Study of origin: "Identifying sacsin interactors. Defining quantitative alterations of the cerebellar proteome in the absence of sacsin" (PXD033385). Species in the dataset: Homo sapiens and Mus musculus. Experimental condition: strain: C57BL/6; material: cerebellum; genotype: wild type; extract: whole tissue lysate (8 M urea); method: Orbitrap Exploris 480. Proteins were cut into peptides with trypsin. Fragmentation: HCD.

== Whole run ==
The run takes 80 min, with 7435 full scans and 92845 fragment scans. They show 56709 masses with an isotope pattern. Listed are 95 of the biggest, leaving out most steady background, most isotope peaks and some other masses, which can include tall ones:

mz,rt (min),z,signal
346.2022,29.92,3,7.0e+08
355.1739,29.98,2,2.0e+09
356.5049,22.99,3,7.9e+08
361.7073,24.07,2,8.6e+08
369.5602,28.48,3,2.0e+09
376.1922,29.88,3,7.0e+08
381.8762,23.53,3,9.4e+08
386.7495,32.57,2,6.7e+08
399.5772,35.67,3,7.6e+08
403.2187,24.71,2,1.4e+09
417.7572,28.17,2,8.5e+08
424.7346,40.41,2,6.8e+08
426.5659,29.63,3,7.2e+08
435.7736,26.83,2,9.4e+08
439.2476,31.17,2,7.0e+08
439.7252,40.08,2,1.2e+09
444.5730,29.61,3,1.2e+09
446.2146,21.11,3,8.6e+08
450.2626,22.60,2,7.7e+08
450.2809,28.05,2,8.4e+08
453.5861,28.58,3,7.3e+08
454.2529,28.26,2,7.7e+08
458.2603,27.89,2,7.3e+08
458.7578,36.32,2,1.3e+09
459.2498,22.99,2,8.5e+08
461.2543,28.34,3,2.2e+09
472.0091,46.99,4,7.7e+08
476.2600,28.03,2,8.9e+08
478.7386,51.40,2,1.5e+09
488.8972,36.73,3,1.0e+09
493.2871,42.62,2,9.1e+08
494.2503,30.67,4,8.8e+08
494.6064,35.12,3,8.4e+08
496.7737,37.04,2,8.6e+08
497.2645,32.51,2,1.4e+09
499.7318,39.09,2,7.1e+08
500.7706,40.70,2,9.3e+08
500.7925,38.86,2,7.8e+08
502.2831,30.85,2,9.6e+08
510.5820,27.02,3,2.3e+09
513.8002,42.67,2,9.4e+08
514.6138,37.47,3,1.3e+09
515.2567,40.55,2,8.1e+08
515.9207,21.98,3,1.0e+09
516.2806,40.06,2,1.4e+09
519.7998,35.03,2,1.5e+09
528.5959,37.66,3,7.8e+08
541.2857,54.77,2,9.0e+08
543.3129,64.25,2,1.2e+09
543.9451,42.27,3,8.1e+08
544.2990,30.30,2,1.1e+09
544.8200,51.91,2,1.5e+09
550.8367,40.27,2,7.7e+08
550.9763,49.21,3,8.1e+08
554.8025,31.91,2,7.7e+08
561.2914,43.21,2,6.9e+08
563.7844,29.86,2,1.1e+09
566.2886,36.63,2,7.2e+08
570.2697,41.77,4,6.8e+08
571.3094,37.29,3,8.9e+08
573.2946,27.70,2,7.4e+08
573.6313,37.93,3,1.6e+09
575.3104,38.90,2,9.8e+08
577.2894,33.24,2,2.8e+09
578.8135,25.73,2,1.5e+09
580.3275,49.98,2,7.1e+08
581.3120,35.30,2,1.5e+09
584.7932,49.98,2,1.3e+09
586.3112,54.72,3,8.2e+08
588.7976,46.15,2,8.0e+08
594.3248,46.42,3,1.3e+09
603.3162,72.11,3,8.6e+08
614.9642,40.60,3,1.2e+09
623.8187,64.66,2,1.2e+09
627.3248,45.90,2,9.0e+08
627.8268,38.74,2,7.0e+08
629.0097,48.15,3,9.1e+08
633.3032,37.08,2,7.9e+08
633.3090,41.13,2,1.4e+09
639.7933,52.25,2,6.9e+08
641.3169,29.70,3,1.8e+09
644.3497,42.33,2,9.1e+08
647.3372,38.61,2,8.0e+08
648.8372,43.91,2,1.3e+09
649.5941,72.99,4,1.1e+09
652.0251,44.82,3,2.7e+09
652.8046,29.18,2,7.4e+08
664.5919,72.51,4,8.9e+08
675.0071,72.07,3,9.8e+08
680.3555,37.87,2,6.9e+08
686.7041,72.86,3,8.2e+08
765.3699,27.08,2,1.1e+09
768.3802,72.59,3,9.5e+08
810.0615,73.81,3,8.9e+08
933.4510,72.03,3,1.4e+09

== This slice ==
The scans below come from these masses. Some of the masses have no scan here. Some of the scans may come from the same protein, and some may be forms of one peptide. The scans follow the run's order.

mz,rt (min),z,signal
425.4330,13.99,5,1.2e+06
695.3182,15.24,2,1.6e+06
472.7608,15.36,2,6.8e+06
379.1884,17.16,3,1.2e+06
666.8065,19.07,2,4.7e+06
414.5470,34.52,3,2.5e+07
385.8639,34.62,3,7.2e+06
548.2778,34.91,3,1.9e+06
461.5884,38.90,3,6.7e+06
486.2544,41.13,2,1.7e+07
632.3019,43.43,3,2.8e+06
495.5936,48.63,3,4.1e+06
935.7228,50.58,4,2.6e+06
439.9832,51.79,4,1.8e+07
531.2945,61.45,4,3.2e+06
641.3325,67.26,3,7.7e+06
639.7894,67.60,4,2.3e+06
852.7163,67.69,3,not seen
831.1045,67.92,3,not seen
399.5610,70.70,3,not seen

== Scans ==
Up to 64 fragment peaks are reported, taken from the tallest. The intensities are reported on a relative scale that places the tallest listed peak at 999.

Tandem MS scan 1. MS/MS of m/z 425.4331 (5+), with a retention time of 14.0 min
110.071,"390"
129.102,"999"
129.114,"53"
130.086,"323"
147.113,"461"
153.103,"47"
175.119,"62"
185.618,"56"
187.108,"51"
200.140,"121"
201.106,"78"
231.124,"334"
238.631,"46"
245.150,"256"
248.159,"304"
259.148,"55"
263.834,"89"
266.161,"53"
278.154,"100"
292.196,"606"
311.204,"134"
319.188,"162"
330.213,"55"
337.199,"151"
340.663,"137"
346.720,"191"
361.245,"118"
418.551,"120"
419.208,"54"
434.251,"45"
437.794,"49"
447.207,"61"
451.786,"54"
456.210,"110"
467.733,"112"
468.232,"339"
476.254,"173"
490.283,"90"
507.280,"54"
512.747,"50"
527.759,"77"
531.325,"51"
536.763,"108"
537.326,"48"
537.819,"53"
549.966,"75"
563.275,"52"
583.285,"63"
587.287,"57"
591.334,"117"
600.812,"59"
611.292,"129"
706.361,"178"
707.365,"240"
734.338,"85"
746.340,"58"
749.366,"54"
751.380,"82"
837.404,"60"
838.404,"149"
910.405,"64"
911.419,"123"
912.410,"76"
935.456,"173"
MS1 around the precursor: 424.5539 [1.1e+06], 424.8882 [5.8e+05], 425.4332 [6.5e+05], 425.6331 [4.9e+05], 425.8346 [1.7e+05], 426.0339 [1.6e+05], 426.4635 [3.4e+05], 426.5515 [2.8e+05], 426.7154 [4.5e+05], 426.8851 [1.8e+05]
Matched peaks: [(129.102, "y1-H2O"), (147.113, "y1"), (130.086, "y1-NH3"), (707.365, "y14-H2O(2+)"), (346.720, "b6(2+)"), (476.254, "y4"), (611.292, "y12(2+)"), (278.154, "y2"), (263.834, "b7(3+)"), (734.338, "y6"), (549.966, "b16(3+)"), (587.287, "y5-H2O"), (185.618, "b3(2+)"), (451.786, "b8(2+)"), (129.114, "a1"), (537.326, "b11(2+)"), (238.631, "y4(2+)")]
Candidates:
* RGRPPKPLGGGTSKEEPTMK - 90%
Likely co-fragmented peptide: AKHPMDTEITK (3+), giving b2 200.140, y2 248.159, b3 337.199, y3 361.245, b4 434.251, y4 490.283, y5 591.334, y6 706.361, y7 837.404, b8 910.405

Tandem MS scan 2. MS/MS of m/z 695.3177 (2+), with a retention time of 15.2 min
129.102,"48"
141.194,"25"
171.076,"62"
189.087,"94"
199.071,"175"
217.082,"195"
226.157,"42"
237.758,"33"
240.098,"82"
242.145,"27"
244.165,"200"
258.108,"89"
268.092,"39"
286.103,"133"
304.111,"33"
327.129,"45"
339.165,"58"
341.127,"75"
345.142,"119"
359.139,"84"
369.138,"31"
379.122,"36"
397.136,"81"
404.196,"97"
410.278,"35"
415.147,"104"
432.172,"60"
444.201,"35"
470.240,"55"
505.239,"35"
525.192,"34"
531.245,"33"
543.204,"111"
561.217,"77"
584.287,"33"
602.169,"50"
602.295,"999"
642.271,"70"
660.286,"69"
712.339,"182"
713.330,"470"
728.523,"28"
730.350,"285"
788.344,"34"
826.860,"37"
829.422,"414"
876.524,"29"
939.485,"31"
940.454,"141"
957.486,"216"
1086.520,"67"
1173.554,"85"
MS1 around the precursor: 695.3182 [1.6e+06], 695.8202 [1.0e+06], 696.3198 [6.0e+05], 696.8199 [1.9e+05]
Matched peaks: [(602.295, "y5"), (713.330, "y6-NH3"), (829.422, "y7"), (730.350, "y6"), (957.486, "y8"), (244.165, "y2"), (217.082, "b2"), (712.339, "y6-H2O"), (199.071, "b2-H2O"), (940.454, "y8-NH3"), (286.103, "b3-H2O"), (345.142, "SEQ internal"), (543.204, "b5-H2O"), (415.147, "b4-H2O"), (404.196, "y3"), (189.087, "a2"), (258.108, "EQ internal"), (1173.554, "y10"), (359.139, "PTC(cam) internal"), (240.098, "EQ-H2O internal"), (561.217, "b5"), (341.127, "PTC(cam)-H2O internal"), (642.271, "b6-H2O"), (660.286, "b6"), (1086.520, "y9"), (432.172, "SSEQ internal"), (470.240, "y8-H2O(2+)"), (129.102, "y1-H2O"), (327.129, "SEQ-H2O internal"), (226.157, "y2-H2O"), (505.239, "y4"), (788.344, "b7"), (304.111, "b3"), (584.287, "y5-H2O"), (939.485, "y8-H2O")]
Candidates:
* ESSEQVQPTC(cam)PK - 99%

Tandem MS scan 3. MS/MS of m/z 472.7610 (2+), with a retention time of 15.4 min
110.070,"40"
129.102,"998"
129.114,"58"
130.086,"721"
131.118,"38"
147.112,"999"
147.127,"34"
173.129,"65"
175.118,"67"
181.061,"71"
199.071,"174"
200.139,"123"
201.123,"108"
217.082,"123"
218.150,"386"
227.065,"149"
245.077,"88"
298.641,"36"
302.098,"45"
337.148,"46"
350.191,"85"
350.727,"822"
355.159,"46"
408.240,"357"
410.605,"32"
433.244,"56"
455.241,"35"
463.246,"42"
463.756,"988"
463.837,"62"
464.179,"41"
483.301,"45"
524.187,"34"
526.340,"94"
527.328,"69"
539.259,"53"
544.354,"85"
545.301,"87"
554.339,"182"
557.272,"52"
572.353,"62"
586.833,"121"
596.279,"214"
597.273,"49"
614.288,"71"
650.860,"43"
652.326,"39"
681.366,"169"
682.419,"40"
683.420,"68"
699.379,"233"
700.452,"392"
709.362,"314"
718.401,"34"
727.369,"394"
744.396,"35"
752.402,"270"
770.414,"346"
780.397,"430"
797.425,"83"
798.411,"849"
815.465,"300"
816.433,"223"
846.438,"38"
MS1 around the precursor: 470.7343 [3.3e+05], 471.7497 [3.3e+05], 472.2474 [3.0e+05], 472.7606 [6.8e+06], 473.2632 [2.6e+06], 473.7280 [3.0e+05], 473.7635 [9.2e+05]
Matched peaks: [(147.112, "y1"), (129.102, "y1-H2O"), (463.756, "parent-H2O(2+)"), (798.411, "b8"), (350.727, "y7(2+)"), (130.086, "y1-NH3"), (780.397, "b8-H2O"), (727.369, "b7"), (700.452, "y7"), (218.150, "y2"), (408.240, "y8(2+)"), (770.414, "a8"), (709.362, "b7-H2O"), (815.465, "y8"), (699.379, "a7"), (596.279, "b6-H2O"), (227.065, "b2-H2O"), (217.082, "a2"), (200.139, "y2-H2O"), (201.123, "y2-NH3"), (245.077, "b2"), (544.354, "y5"), (614.288, "b6"), (527.328, "y5-NH3"), (683.420, "y7-NH3"), (129.114, "Imm-R"), (539.259, "b5-H2O"), (557.272, "b5"), (302.098, "b3"), (298.641, "b6-H2O(2+)")]
Candidates:
* EDGVRGLAK - 99%

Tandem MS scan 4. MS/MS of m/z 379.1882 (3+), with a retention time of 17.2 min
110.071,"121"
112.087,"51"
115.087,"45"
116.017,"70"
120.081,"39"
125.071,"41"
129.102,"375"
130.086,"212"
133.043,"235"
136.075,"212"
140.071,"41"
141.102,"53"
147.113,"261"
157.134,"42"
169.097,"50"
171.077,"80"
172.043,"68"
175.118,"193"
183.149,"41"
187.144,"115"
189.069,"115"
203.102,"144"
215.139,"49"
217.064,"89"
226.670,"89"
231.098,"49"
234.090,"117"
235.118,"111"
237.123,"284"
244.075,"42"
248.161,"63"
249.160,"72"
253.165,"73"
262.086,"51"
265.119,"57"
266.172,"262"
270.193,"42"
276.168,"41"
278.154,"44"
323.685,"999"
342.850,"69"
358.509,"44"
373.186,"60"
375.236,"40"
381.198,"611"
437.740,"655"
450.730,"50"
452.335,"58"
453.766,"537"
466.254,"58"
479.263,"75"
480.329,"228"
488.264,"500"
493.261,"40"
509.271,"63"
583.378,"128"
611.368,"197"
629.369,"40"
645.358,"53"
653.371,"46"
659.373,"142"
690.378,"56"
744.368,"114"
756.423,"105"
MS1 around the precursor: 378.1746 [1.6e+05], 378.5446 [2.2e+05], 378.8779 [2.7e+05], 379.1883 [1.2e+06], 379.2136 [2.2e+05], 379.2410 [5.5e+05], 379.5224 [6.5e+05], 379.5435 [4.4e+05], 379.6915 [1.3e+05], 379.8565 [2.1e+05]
Matched peaks: [(323.685, "y5(2+)"), (437.740, "y7(2+)"), (381.198, "y6(2+)"), (488.264, "y8(2+)"), (266.172, "y4(2+)"), (133.043, "a1"), (175.118, "y1"), (234.090, "a2"), (187.144, "TI-CO internal"), (744.368, "y6-NH3"), (479.263, "y8-H2O(2+)"), (373.186, "parent-H2O(3+)"), (112.087, "Imm-R-NH3"), (262.086, "b2"), (215.139, "TI internal"), (244.075, "b2-H2O"), (276.168, "y2"), (375.236, "y3")]
Candidates:
* C(cam)TIDDRVTR - 99%

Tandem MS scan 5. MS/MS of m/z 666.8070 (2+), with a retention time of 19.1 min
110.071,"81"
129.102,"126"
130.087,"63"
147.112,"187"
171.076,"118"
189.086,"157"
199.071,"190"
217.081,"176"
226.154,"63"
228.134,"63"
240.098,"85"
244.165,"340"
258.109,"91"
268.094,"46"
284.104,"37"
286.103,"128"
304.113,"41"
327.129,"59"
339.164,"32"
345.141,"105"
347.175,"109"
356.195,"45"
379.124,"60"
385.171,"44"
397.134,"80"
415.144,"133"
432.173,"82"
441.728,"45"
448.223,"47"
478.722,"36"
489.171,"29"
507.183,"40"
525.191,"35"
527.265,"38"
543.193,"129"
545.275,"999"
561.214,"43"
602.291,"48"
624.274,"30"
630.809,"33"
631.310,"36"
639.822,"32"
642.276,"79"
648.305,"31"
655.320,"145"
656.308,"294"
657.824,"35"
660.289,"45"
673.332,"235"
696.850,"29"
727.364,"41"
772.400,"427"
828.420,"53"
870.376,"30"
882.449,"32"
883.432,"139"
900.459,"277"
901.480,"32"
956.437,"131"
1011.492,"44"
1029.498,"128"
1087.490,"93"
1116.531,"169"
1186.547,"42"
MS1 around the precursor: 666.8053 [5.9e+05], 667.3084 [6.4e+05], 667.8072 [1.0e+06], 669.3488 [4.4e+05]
Compared with scan 2, this peptide measures about 57.02 Da lighter. The peaks in common include scan 2's b2, b3, b5, b6 and y2. Shifted by that mass: that scan's y3 to 347.175, y4 to 448.223, y5 to 545.275, y6 to 673.332, y7 to 772.400.
Matched peaks: [(545.275, "y5"), (772.400, "y7"), (244.165, "y2"), (656.308, "y6-NH3"), (900.459, "y8"), (673.332, "y6"), (199.071, "b2-H2O"), (147.112, "y1"), (217.081, "b2"), (1116.531, "y10"), (189.086, "a2"), (655.320, "y6-H2O"), (883.432, "y8-NH3"), (415.144, "b4-H2O"), (286.103, "b3-H2O"), (1029.498, "y9"), (129.102, "y1-H2O"), (347.175, "y3"), (345.141, "SEQ internal"), (258.109, "EQ internal"), (240.098, "EQ-H2O internal"), (432.173, "SSEQ internal"), (642.276, "b6-H2O"), (228.134, "QV internal"), (226.154, "y2-H2O"), (130.087, "y1-NH3"), (327.129, "SEQ-H2O internal"), (602.291, "y11(2+)"), (448.223, "y4"), (441.728, "y8-H2O(2+)"), (660.289, "b6"), (1011.492, "y9-H2O"), (561.214, "b5"), (1186.547, "y11-NH3"), (304.113, "b3"), (527.265, "y5-H2O"), (882.449, "y8-H2O")]
Candidates:
* ESSEQVQPTCPK - 99%

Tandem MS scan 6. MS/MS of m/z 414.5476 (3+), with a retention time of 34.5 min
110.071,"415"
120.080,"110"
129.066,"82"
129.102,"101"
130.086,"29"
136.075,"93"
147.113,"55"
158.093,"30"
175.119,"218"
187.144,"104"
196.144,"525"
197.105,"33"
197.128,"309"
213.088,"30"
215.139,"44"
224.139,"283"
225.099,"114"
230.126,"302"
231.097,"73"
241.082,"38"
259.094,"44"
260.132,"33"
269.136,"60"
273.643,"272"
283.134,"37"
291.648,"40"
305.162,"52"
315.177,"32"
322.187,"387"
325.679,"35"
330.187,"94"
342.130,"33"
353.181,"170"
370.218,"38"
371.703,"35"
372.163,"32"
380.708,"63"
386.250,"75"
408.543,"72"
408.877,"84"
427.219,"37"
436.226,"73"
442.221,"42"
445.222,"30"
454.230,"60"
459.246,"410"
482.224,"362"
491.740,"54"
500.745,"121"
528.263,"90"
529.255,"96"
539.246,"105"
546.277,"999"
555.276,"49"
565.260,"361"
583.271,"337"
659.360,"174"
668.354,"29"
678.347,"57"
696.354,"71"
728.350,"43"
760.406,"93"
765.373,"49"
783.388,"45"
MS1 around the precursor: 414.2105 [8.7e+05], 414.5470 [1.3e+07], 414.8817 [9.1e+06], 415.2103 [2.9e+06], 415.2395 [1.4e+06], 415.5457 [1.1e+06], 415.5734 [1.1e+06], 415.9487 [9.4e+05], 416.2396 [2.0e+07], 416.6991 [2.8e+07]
Matched peaks: [(110.071, "Imm-H"), (322.187, "b3"), (482.224, "b4"), (565.260, "b5-H2O"), (583.271, "b5"), (175.119, "y1"), (659.360, "y5"), (529.255, "y8(2+)"), (330.187, "y5(2+)"), (760.406, "y6"), (408.877, "parent-NH3(3+)"), (408.543, "parent-H2O(3+)"), (380.708, "y6(2+)"), (283.134, "b5-H2O(2+)"), (371.703, "y6-H2O(2+)"), (158.093, "y1-NH3")]
Candidates:
* LAHC(cam)TELLER - 70%
* LAHC(cam)TLELER - 20%
* something unlisted - 10%
The peaks leave doubt about the order of one residue pair.

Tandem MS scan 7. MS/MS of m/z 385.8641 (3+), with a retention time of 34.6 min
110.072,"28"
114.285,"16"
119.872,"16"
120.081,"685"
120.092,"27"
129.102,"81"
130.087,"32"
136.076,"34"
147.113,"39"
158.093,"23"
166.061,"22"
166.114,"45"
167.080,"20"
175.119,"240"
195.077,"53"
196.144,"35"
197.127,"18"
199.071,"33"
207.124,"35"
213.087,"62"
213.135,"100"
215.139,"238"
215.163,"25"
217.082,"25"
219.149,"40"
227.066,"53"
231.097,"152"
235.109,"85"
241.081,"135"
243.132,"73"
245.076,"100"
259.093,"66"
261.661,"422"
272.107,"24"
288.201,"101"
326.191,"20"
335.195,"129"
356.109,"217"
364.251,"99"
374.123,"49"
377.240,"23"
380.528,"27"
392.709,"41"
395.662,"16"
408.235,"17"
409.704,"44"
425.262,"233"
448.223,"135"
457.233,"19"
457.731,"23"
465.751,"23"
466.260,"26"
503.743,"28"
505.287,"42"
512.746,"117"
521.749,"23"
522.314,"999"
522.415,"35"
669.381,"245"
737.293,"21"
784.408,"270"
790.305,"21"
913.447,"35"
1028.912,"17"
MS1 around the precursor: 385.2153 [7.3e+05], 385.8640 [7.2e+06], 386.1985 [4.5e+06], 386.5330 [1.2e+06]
Matched peaks: [(522.314, "y4"), (120.081, "Imm-F"), (261.661, "y4(2+)"), (784.408, "y6"), (669.381, "y5"), (175.119, "y1"), (215.139, "a2"), (425.262, "y3"), (231.097, "EE-CO internal"), (448.223, "y7-H2O(2+)"), (241.081, "EE-H2O internal"), (335.195, "y5(2+)"), (512.746, "y8-H2O(2+)"), (288.201, "y2"), (245.076, "ED internal"), (213.135, "y3(2+)"), (243.132, "b2"), (259.093, "EE internal"), (227.066, "ED-H2O internal"), (505.287, "y4-NH3"), (392.709, "y6(2+)"), (913.447, "y7"), (110.072, "Imm-H"), (217.082, "ED-CO internal"), (158.093, "y1-NH3"), (521.749, "y8(2+)"), (457.233, "y7(2+)"), (408.235, "y3-NH3")]
Candidates:
* IEEDFPHIR - 99%

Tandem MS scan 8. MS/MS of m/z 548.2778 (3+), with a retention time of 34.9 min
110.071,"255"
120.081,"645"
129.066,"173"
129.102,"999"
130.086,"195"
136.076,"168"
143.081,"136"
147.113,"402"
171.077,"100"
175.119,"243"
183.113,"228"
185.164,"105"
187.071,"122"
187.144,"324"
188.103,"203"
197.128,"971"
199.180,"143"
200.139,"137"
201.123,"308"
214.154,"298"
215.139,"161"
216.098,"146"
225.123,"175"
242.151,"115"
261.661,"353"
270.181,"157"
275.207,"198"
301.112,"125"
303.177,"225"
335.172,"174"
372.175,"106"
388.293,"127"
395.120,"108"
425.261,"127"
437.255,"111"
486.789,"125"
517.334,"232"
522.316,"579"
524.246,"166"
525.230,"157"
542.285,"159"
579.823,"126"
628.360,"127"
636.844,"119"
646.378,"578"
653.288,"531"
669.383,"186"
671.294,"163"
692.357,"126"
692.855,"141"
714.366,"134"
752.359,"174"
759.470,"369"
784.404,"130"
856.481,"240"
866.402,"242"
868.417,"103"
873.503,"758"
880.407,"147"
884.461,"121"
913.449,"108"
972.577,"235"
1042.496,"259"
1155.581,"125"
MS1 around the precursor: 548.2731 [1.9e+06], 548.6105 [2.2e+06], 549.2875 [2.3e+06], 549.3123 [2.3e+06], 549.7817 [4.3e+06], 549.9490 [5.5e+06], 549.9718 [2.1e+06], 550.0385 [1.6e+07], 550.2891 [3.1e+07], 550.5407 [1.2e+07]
Compared with scan 7, this peptide measures about 487.24 Da heavier. The peaks in common include that scan's y1, y3, y4, y4(2+), y5, y6 and y7.
Matched peaks: [(120.081, "Imm-F"), (522.316, "y4"), (261.661, "y4(2+)"), (1042.496, "y8"), (110.071, "Imm-H"), (175.119, "y1"), (188.103, "a2"), (669.383, "y5"), (216.098, "b2"), (714.366, "y12(2+)"), (784.404, "y6"), (425.261, "y3"), (1155.581, "y9"), (913.449, "y7"), (372.175, "IEE internal")]
Candidates:
* NTGSKIEEDFPHIR - 99%

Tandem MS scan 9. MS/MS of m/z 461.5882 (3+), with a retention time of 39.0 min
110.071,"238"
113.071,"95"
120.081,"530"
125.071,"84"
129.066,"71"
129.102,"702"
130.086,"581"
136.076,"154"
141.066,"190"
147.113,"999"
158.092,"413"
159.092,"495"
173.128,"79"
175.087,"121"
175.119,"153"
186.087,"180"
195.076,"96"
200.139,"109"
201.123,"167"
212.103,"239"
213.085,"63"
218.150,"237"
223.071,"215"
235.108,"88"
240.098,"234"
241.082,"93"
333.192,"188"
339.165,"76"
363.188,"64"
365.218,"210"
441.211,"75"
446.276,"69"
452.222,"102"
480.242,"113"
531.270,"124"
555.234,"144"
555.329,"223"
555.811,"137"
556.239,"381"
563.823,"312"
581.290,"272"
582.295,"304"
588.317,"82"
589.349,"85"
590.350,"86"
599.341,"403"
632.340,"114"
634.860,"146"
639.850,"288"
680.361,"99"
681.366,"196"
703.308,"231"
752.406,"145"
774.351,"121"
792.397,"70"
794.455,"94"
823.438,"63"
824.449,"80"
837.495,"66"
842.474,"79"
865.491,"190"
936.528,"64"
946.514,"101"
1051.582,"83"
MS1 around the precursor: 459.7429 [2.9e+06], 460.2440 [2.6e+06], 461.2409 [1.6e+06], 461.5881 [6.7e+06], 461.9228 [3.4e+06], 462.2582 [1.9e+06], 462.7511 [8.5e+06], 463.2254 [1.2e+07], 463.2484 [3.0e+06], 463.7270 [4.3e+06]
Matched peaks: [(147.113, "y1"), (129.102, "y1-H2O"), (130.086, "y1-NH3"), (159.092, "Imm-W"), (158.092, "a2"), (599.341, "y10(2+)"), (563.823, "y9(2+)"), (240.098, "b3-NH3"), (333.192, "y2"), (186.087, "b2"), (634.860, "y11(2+)"), (632.340, "y5"), (842.474, "y7"), (446.276, "y3")]
Candidates:
* NAAQRPLGELWK - 99%

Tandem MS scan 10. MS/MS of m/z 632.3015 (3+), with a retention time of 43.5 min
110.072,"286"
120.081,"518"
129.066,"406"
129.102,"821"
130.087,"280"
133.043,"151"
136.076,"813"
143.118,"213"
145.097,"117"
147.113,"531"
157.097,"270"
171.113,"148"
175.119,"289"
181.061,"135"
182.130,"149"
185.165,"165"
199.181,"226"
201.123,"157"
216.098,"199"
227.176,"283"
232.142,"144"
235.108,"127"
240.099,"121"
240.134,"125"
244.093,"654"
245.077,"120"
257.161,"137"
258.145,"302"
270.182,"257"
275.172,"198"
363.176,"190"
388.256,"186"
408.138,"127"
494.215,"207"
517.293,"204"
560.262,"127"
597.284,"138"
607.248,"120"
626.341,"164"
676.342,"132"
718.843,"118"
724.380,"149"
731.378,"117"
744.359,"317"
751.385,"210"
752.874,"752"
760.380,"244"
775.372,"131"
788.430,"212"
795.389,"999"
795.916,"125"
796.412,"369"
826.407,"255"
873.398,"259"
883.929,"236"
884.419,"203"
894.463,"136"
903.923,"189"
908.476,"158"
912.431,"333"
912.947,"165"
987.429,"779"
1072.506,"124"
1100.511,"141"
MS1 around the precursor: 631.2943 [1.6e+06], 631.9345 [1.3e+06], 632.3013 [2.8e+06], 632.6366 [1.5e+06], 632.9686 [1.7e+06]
Matched peaks: [(795.389, "y6"), (129.102, "y1-H2O"), (136.076, "Imm-Y"), (987.429, "b9"), (752.874, "y12(2+)"), (244.093, "b3"), (147.113, "y1"), (120.081, "Imm-F"), (129.066, "b2"), (912.431, "y15(2+)"), (744.359, "y12-NH3(2+)"), (258.145, "y2-NH3"), (130.087, "y1-NH3"), (826.407, "y13(2+)"), (883.929, "y14(2+)"), (494.215, "b9(2+)"), (517.293, "y4"), (216.098, "a3"), (275.172, "y2"), (903.923, "y15-NH3(2+)"), (388.256, "y3"), (908.476, "y7"), (1100.511, "b10"), (257.161, "y2-H2O"), (408.138, "YDE internal"), (245.077, "DE internal")]
Candidates:
* AGDFPRNDNIYDELQK - 99%

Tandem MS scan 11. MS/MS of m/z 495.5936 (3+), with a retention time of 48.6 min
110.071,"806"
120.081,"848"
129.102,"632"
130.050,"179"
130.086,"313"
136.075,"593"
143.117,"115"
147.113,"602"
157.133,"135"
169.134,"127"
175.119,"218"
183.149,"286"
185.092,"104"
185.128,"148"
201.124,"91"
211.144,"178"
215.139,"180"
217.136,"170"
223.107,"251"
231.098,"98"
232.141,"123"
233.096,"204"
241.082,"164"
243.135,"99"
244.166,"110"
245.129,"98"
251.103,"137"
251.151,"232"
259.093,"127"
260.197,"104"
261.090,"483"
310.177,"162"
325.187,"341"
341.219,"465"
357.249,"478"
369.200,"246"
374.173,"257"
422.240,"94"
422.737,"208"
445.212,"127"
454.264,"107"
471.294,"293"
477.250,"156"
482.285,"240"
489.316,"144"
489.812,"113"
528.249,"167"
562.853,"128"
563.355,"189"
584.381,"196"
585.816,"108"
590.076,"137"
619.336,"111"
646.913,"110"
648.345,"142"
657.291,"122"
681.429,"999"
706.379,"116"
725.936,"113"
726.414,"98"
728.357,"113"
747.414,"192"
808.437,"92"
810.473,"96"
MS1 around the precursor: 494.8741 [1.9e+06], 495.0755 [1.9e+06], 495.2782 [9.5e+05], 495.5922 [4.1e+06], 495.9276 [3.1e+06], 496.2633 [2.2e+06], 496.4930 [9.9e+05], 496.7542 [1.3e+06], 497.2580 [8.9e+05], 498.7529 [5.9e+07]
Matched peaks: [(681.429, "y6"), (129.102, "y1-H2O"), (147.113, "y1"), (261.090, "b2"), (357.249, "y3"), (341.219, "y6(2+)"), (325.187, "PLN internal"), (130.086, "y1-NH3"), (471.294, "y4"), (374.173, "b3"), (233.096, "a2"), (584.381, "y5"), (528.249, "b5-H2O"), (445.212, "b4"), (657.291, "b6-H2O"), (454.264, "y4-NH3"), (260.197, "y2"), (810.473, "y7"), (422.240, "PLNP internal")]
Candidates:
* MEIATEEPLNPIK - 99%

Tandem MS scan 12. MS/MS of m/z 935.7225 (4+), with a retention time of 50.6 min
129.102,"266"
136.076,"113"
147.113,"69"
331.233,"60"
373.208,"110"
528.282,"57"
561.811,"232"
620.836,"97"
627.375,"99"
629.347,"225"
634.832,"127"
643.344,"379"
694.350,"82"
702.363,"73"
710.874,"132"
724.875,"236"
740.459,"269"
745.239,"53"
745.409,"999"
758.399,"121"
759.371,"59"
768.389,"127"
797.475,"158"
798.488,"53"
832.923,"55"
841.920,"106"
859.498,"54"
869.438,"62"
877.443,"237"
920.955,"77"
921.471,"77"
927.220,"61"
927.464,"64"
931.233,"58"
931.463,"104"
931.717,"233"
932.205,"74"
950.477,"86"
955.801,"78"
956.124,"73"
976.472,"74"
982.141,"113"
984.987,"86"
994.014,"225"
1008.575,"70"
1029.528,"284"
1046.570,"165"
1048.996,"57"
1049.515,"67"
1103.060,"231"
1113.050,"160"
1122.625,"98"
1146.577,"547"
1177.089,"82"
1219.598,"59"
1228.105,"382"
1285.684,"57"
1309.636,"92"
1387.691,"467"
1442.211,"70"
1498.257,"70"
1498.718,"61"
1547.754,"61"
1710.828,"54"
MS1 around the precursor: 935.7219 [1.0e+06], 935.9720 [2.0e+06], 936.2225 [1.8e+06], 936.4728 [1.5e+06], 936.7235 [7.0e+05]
Matched peaks: [(745.409, "y7"), (1146.577, "y21(2+)"), (1387.691, "y13"), (1228.105, "y22(2+)"), (643.344, "b11(2+)"), (1029.528, "y19(2+)"), (740.459, "b6"), (129.102, "y1-H2O"), (877.443, "b15(2+)"), (724.875, "b12(2+)"), (931.717, "parent-NH3(4+) M+1"), (561.811, "b10(2+)"), (1103.060, "y20(2+)"), (994.014, "y18(2+)"), (1046.570, "y10"), (1113.050, "b19(2+)"), (797.475, "b7"), (768.389, "b13(2+)"), (634.832, "b11-NH3(2+)"), (758.399, "y14(2+)"), (136.076, "Imm-Y"), (373.208, "y7(2+)"), (841.920, "b14(2+)"), (931.463, "parent-NH3(4+)"), (627.375, "b5"), (1122.625, "b10"), (1309.636, "y23(2+)"), (984.987, "b17(2+)"), (950.477, "y17(2+)"), (694.350, "y13(2+)"), (1177.089, "b20(2+)"), (920.955, "b16(2+)"), (976.472, "b17-NH3(2+)"), (1008.575, "b9"), (1498.257, "b26(2+)"), (147.113, "y1"), (331.233, "y3"), (1219.598, "y22-NH3(2+)"), (931.233, "parent-H2O(4+)"), (1285.684, "b11"), (832.923, "b14-H2O(2+)")]
Candidates:
* KRGWVLGPNNYYSFASQQQKPEDSTIPSTELAK - 99%

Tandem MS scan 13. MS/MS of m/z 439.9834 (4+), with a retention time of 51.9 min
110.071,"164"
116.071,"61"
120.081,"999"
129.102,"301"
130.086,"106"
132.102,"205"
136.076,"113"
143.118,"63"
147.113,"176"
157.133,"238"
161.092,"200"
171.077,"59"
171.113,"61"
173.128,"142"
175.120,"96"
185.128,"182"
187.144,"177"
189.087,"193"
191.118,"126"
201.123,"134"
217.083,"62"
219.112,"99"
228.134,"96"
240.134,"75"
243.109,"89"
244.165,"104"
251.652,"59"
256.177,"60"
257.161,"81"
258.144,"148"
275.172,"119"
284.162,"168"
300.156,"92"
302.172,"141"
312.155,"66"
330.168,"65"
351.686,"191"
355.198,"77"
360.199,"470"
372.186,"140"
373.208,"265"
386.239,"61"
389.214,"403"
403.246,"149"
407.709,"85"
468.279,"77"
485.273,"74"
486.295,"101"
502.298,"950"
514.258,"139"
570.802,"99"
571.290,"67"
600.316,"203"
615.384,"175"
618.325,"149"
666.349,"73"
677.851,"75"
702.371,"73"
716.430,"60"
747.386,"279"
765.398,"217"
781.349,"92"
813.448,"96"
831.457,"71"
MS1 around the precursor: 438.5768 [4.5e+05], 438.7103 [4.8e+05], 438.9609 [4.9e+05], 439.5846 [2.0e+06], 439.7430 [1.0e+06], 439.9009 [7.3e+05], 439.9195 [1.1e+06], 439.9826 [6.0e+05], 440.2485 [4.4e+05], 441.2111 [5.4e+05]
Matched peaks: [(120.081, "Imm-F"), (129.102, "y1-H2O"), (600.316, "y4-H2O"), (147.113, "y1"), (110.071, "Imm-H"), (618.325, "y4"), (514.258, "y8(2+)"), (191.118, "a2"), (130.086, "y1-NH3"), (219.112, "b2"), (570.802, "y9(2+)"), (300.156, "ALD internal"), (677.851, "y11(2+)")]
Candidates:
* AFALDVINSAHERWK - 90%

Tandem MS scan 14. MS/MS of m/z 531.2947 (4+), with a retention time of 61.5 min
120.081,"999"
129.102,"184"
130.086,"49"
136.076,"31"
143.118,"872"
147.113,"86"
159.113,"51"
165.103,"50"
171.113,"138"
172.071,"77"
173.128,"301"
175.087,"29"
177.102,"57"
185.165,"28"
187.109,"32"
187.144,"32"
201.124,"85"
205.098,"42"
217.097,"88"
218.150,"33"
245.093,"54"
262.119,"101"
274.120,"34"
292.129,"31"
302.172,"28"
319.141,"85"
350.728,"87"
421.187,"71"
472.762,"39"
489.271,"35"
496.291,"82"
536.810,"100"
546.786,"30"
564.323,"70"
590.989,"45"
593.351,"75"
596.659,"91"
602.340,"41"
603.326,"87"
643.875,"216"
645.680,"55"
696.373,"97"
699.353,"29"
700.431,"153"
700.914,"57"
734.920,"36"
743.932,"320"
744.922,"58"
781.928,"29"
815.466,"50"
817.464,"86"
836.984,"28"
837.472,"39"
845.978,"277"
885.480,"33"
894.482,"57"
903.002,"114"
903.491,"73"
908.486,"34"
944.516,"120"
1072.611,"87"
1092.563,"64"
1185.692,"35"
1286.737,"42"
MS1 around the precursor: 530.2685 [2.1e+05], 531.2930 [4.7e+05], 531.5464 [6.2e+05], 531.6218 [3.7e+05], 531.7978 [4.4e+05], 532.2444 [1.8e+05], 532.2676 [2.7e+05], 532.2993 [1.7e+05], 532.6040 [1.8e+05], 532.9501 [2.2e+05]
Compared with scan 3, this peptide measures about 1177.64 Da heavier. Shared peaks include scan 3's y1, y2, y7(2+) and y8.
Matched peaks: [(120.081, "Imm-F"), (143.118, "a2"), (743.932, "y14(2+)"), (845.978, "y16(2+)"), (643.875, "y12(2+)"), (129.102, "y1-H2O"), (171.113, "b2"), (944.516, "y9"), (903.002, "y17(2+)"), (262.119, "FN internal"), (536.810, "y10(2+)"), (350.728, "y7(2+)"), (1072.611, "y10"), (147.113, "y1"), (817.464, "y15(2+)"), (319.141, "FNG internal"), (201.124, "y2-NH3"), (496.291, "y14(3+)"), (172.071, "NG internal"), (593.351, "y11(2+)"), (564.323, "y16(3+)"), (177.102, "GF-CO internal"), (894.482, "y17-NH3(2+)"), (815.466, "y8"), (130.086, "y1-NH3"), (1286.737, "y12"), (205.098, "GF internal"), (602.340, "y17(3+)"), (472.762, "y9(2+)"), (837.472, "y16-NH3(2+)"), (734.920, "y14-H2O(2+)"), (1185.692, "y11"), (274.120, "GFS-H2O internal"), (218.150, "y2"), (292.129, "GFS internal"), (302.172, "SIT internal"), (836.984, "y16-H2O(2+)")]
Candidates:
* GIFNGFSITLKEDGVRGLAK - 99%

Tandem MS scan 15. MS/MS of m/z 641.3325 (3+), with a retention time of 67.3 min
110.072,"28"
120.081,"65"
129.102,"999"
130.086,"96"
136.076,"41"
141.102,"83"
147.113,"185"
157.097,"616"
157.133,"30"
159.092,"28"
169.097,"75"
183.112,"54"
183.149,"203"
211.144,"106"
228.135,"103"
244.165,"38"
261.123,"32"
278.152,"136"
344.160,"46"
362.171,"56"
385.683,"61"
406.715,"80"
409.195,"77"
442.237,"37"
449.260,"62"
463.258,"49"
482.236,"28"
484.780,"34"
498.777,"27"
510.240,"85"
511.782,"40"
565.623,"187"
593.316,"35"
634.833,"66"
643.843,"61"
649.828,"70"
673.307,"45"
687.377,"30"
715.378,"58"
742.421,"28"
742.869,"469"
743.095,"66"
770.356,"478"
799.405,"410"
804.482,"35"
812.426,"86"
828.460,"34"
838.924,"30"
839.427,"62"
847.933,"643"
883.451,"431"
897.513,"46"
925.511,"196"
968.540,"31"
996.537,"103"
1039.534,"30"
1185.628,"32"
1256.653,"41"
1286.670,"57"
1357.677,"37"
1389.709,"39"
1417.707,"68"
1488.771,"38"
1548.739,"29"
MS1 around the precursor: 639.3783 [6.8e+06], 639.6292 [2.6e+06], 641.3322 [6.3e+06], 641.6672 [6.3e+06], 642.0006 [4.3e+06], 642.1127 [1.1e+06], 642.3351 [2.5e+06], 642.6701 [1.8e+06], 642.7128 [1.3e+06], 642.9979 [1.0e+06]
Matched peaks: [(129.102, "a2"), (847.933, "y13(2+)"), (157.097, "b2"), (770.356, "y6"), (742.869, "y11(2+)"), (883.451, "y7"), (799.405, "y12(2+)"), (183.149, "PL-CO internal"), (565.623, "y13(3+)"), (147.113, "y1"), (278.152, "y2"), (211.144, "PL internal"), (228.135, "b3"), (130.086, "y1-NH3"), (812.426, "PLWMRQ internal"), (510.240, "y4"), (141.102, "AP-CO internal"), (409.195, "y3"), (169.097, "AP internal"), (649.828, "y10(2+)"), (839.427, "y13-NH3(2+)"), (385.683, "y6(2+)"), (362.171, "PYT internal"), (344.160, "PYT-H2O internal"), (673.307, "y5"), (136.076, "Imm-Y"), (261.123, "y2-NH3"), (1039.534, "b9"), (838.924, "y13-H2O(2+)"), (159.092, "Imm-W")]
Candidates:
* GVAPLWMRQIPYTMMK - 99%

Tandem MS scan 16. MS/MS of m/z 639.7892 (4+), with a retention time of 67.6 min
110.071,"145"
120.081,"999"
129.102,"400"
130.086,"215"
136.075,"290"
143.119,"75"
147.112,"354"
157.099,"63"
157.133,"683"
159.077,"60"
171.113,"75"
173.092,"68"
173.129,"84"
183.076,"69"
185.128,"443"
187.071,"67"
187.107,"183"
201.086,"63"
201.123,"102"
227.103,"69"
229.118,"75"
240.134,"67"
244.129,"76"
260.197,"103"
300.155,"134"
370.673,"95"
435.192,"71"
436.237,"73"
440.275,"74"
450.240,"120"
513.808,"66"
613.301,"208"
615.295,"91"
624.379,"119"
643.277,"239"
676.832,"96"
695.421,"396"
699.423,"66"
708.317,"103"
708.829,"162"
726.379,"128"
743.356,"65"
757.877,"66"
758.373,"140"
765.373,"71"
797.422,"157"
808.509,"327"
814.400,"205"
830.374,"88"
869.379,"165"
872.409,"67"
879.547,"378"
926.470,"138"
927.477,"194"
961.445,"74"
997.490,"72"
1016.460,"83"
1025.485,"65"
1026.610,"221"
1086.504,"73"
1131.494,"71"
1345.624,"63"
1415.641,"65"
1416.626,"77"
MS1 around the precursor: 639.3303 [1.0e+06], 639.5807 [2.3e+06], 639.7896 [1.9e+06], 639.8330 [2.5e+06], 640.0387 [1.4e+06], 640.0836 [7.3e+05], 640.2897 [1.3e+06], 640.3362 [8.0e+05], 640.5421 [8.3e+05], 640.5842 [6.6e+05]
Matched peaks: [(120.081, "Imm-F"), (129.102, "y1-H2O"), (147.112, "y1"), (136.075, "Imm-Y"), (643.277, "b6"), (130.086, "y1-NH3"), (613.301, "y5"), (869.379, "b8"), (797.422, "y7"), (110.071, "Imm-H"), (926.470, "y8"), (726.379, "y6"), (450.240, "y4"), (370.673, "b7(2+)"), (1016.460, "b9"), (244.129, "b3"), (997.490, "y9"), (1131.494, "b10"), (435.192, "b8(2+)")]
Candidates:
* GSVHDFPEFDANQDAEALYTAMK - 99%
Likely co-fragmented peptide: LADVDKDGLLDDEEFALANHLIK (4+), giving b2 185.128, y2 260.197, b3 300.155, y5 624.379, y6 695.421, y7 808.509, y8 879.547, b9 927.477, y9 1026.610

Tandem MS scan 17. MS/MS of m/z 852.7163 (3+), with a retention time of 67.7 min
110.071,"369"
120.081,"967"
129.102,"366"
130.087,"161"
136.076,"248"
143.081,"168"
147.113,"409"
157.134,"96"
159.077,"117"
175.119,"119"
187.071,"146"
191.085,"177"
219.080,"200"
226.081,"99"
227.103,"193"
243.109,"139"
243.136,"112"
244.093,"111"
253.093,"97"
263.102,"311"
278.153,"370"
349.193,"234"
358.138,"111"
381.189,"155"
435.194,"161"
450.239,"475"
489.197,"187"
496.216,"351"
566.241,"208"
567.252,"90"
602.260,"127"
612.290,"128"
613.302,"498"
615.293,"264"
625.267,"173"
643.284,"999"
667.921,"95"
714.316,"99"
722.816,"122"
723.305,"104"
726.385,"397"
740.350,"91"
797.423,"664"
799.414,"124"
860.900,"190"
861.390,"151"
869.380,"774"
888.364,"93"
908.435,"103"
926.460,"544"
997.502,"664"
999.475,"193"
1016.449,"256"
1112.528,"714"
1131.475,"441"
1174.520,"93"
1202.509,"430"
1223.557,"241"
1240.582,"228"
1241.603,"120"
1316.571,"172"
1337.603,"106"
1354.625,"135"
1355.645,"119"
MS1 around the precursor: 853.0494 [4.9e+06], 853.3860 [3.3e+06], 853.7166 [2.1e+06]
The same neutral mass as scan 16, at another charge and at about the same time. Shared peaks include scan 16's b10, y1, y4, y5, y6, y7, y8 and y9.
Matched peaks: [(643.284, "b6"), (120.081, "Imm-F"), (869.380, "b8"), (1112.528, "y10"), (797.423, "y7"), (997.502, "y9"), (926.460, "y8"), (613.302, "y5"), (450.239, "y4"), (1131.475, "b10"), (1202.509, "b11"), (147.113, "y1"), (726.385, "y6"), (278.153, "y2"), (110.071, "Imm-H"), (129.102, "y1-H2O"), (496.216, "b5"), (263.102, "DF internal"), (615.293, "a6"), (1016.449, "b9"), (136.076, "Imm-Y"), (1223.557, "y11-NH3"), (349.193, "y3"), (1240.582, "y11"), (566.241, "b10(2+)"), (227.103, "PE internal"), (489.197, "DFPE internal"), (625.267, "b6-H2O"), (130.087, "y1-NH3"), (435.194, "b8(2+)"), (381.189, "b4"), (187.071, "DA internal"), (243.109, "NQ internal"), (1354.625, "y12"), (612.290, "y11-NH3(2+)"), (722.816, "b13(2+)"), (159.077, "DA-CO internal"), (358.138, "NQD internal"), (244.093, "QD internal"), (1337.603, "y12-NH3"), (253.093, "HD internal"), (1174.520, "a11")]
Candidates:
* GSVHDFPEFDANQDAEALYTAMK - 99%

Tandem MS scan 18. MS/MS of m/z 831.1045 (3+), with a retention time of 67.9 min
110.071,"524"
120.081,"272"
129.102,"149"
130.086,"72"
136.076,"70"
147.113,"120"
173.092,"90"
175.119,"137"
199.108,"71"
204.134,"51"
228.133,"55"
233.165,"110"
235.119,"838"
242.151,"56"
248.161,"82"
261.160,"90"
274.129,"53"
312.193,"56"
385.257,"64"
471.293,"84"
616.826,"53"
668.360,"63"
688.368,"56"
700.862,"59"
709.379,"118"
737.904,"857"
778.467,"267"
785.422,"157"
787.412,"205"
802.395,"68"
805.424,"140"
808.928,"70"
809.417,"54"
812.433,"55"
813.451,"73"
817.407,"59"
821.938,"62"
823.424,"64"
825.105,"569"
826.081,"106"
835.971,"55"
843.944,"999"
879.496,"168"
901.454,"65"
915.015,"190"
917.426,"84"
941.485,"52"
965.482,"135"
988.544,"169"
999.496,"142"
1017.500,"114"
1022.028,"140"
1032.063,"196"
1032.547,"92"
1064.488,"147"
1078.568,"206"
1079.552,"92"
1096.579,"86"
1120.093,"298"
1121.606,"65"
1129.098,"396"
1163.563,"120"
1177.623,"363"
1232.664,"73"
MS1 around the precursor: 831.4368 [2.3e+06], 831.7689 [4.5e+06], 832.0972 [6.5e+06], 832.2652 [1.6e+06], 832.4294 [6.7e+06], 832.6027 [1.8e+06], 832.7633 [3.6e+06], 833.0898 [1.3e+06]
Matched peaks: [(843.944, "y14(2+)"), (737.904, "y12(2+)"), (235.119, "b2"), (825.105, "parent-H2O(3+)"), (110.071, "Imm-H"), (1129.098, "y19(2+)"), (1177.623, "y20(2+)"), (1120.093, "y19-H2O(2+)"), (120.081, "Imm-F"), (1078.568, "y18(2+)"), (787.412, "b7-H2O"), (785.422, "y20(3+)"), (999.496, "b9-H2O"), (805.424, "b7"), (1022.028, "y17(2+)"), (175.119, "y1"), (965.482, "y16(2+)"), (1017.500, "b9"), (233.165, "FL-CO internal"), (261.160, "FL internal"), (199.108, "PT internal"), (901.454, "y15(2+)"), (385.257, "y3"), (668.360, "PTLLQD internal"), (817.407, "y7"), (242.151, "LQ internal"), (688.368, "y6"), (312.193, "PTL internal")]
Candidates:
* HPTLLQDPDLRQFLESSELPR - 99%

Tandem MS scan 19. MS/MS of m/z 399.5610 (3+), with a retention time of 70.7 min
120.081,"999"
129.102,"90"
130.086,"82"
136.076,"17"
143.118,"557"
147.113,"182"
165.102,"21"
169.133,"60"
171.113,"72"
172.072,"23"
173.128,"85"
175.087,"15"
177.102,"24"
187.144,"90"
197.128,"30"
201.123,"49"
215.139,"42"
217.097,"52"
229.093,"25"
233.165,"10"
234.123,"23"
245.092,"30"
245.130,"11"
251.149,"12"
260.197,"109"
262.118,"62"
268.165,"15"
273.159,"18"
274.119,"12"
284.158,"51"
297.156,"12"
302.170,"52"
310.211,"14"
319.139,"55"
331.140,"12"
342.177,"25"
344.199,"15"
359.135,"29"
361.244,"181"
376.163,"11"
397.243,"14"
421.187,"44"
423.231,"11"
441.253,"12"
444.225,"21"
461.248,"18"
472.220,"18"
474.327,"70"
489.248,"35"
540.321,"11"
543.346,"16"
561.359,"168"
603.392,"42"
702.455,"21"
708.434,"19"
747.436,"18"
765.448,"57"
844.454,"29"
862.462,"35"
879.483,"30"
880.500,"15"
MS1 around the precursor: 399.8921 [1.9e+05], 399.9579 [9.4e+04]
Relative to scan 14, the neutral mass is about 925.49 Da lighter. Recurring here: scan 14's b2 and y1. Moved by the same mass: scan 14's y11 to 260.197 (y2 here), y12 to 361.244 (y3 here).
Matched peaks: [(120.081, "Imm-F"), (143.118, "a2"), (147.113, "y1"), (361.244, "y3"), (561.359, "y5"), (260.197, "y2"), (129.102, "y1-H2O"), (187.144, "IT-CO internal"), (173.128, "SI-CO internal"), (130.086, "y1-NH3"), (171.113, "b2"), (474.327, "y4"), (262.118, "FN internal"), (765.448, "y7"), (319.139, "FNG internal"), (302.170, "SIT internal"), (284.158, "SIT-H2O internal"), (201.123, "SI internal"), (215.139, "IT internal"), (862.462, "y8-NH3"), (489.248, "b5"), (197.128, "IT-H2O internal"), (172.072, "NG internal"), (234.123, "FN-CO internal"), (708.434, "y6"), (461.248, "a5"), (747.436, "y7-H2O"), (472.220, "b5-NH3"), (543.346, "y5-H2O")]
Candidates:
* GIFNGFSITLK - 99%

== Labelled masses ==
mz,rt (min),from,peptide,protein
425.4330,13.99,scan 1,RGRPPKPLGGGTSKEEPTMK,Pds5b
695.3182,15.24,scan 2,ESSEQVQPTC(cam)PK,Tspan2
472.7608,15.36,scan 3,EDGVRGLAK,Slc25a3
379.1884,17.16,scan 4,C(cam)TIDDRVTR,Opcml
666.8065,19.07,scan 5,ESSEQVQPTCPK,Tspan2
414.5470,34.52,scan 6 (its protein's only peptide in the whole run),LAHC(cam)TELLER (uncertain),"KLHL34, if the peptide is right (rests on one peptide)"
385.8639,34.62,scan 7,IEEDFPHIR,Pds5b
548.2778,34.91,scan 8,NTGSKIEEDFPHIR,Pds5b
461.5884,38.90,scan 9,NAAQRPLGELWK,Dtymk
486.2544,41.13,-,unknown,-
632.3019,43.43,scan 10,AGDFPRNDNIYDELQK,Fhit
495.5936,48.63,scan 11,MEIATEEPLNPIK,Ppa2
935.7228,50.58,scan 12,KRGWVLGPNNYYSFASQQQKPEDSTIPSTELAK,Psmd8
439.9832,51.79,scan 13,AFALDVINSAHERWK,Ppa2
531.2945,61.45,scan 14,GIFNGFSITLKEDGVRGLAK,Slc25a3
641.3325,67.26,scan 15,GVAPLWMRQIPYTMMK,Slc25a3
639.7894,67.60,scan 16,GSVHDFPEFDANQDAEALYTAMK,Anxa6
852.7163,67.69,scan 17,GSVHDFPEFDANQDAEALYTAMK,Anxa6
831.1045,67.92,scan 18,HPTLLQDPDLRQFLESSELPR,Snx2
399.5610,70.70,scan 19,GIFNGFSITLK,Slc25a3

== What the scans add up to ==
- Scans 1, 7 and 8: 3 peptides of Sister chromatid cohesion protein PDS5 homolog B (Pds5b, Q4VA53). These scans cover residues 694-707 and 1288-1307 of its 1446 residues.
- Scans 3, 14, 15 and 19: 4 peptides of Solute carrier family 25 member 3 (Slc25a3, Q8VEM8). These scans cover residues 97-116 and 214-229 of its 357 residues.
- Scans 11 and 13: 2 peptides of Inorganic pyrophosphatase 2, mitochondrial (Ppa2, Q91VM9). These scans cover residues 101-113 and 257-271 of its 330 residues.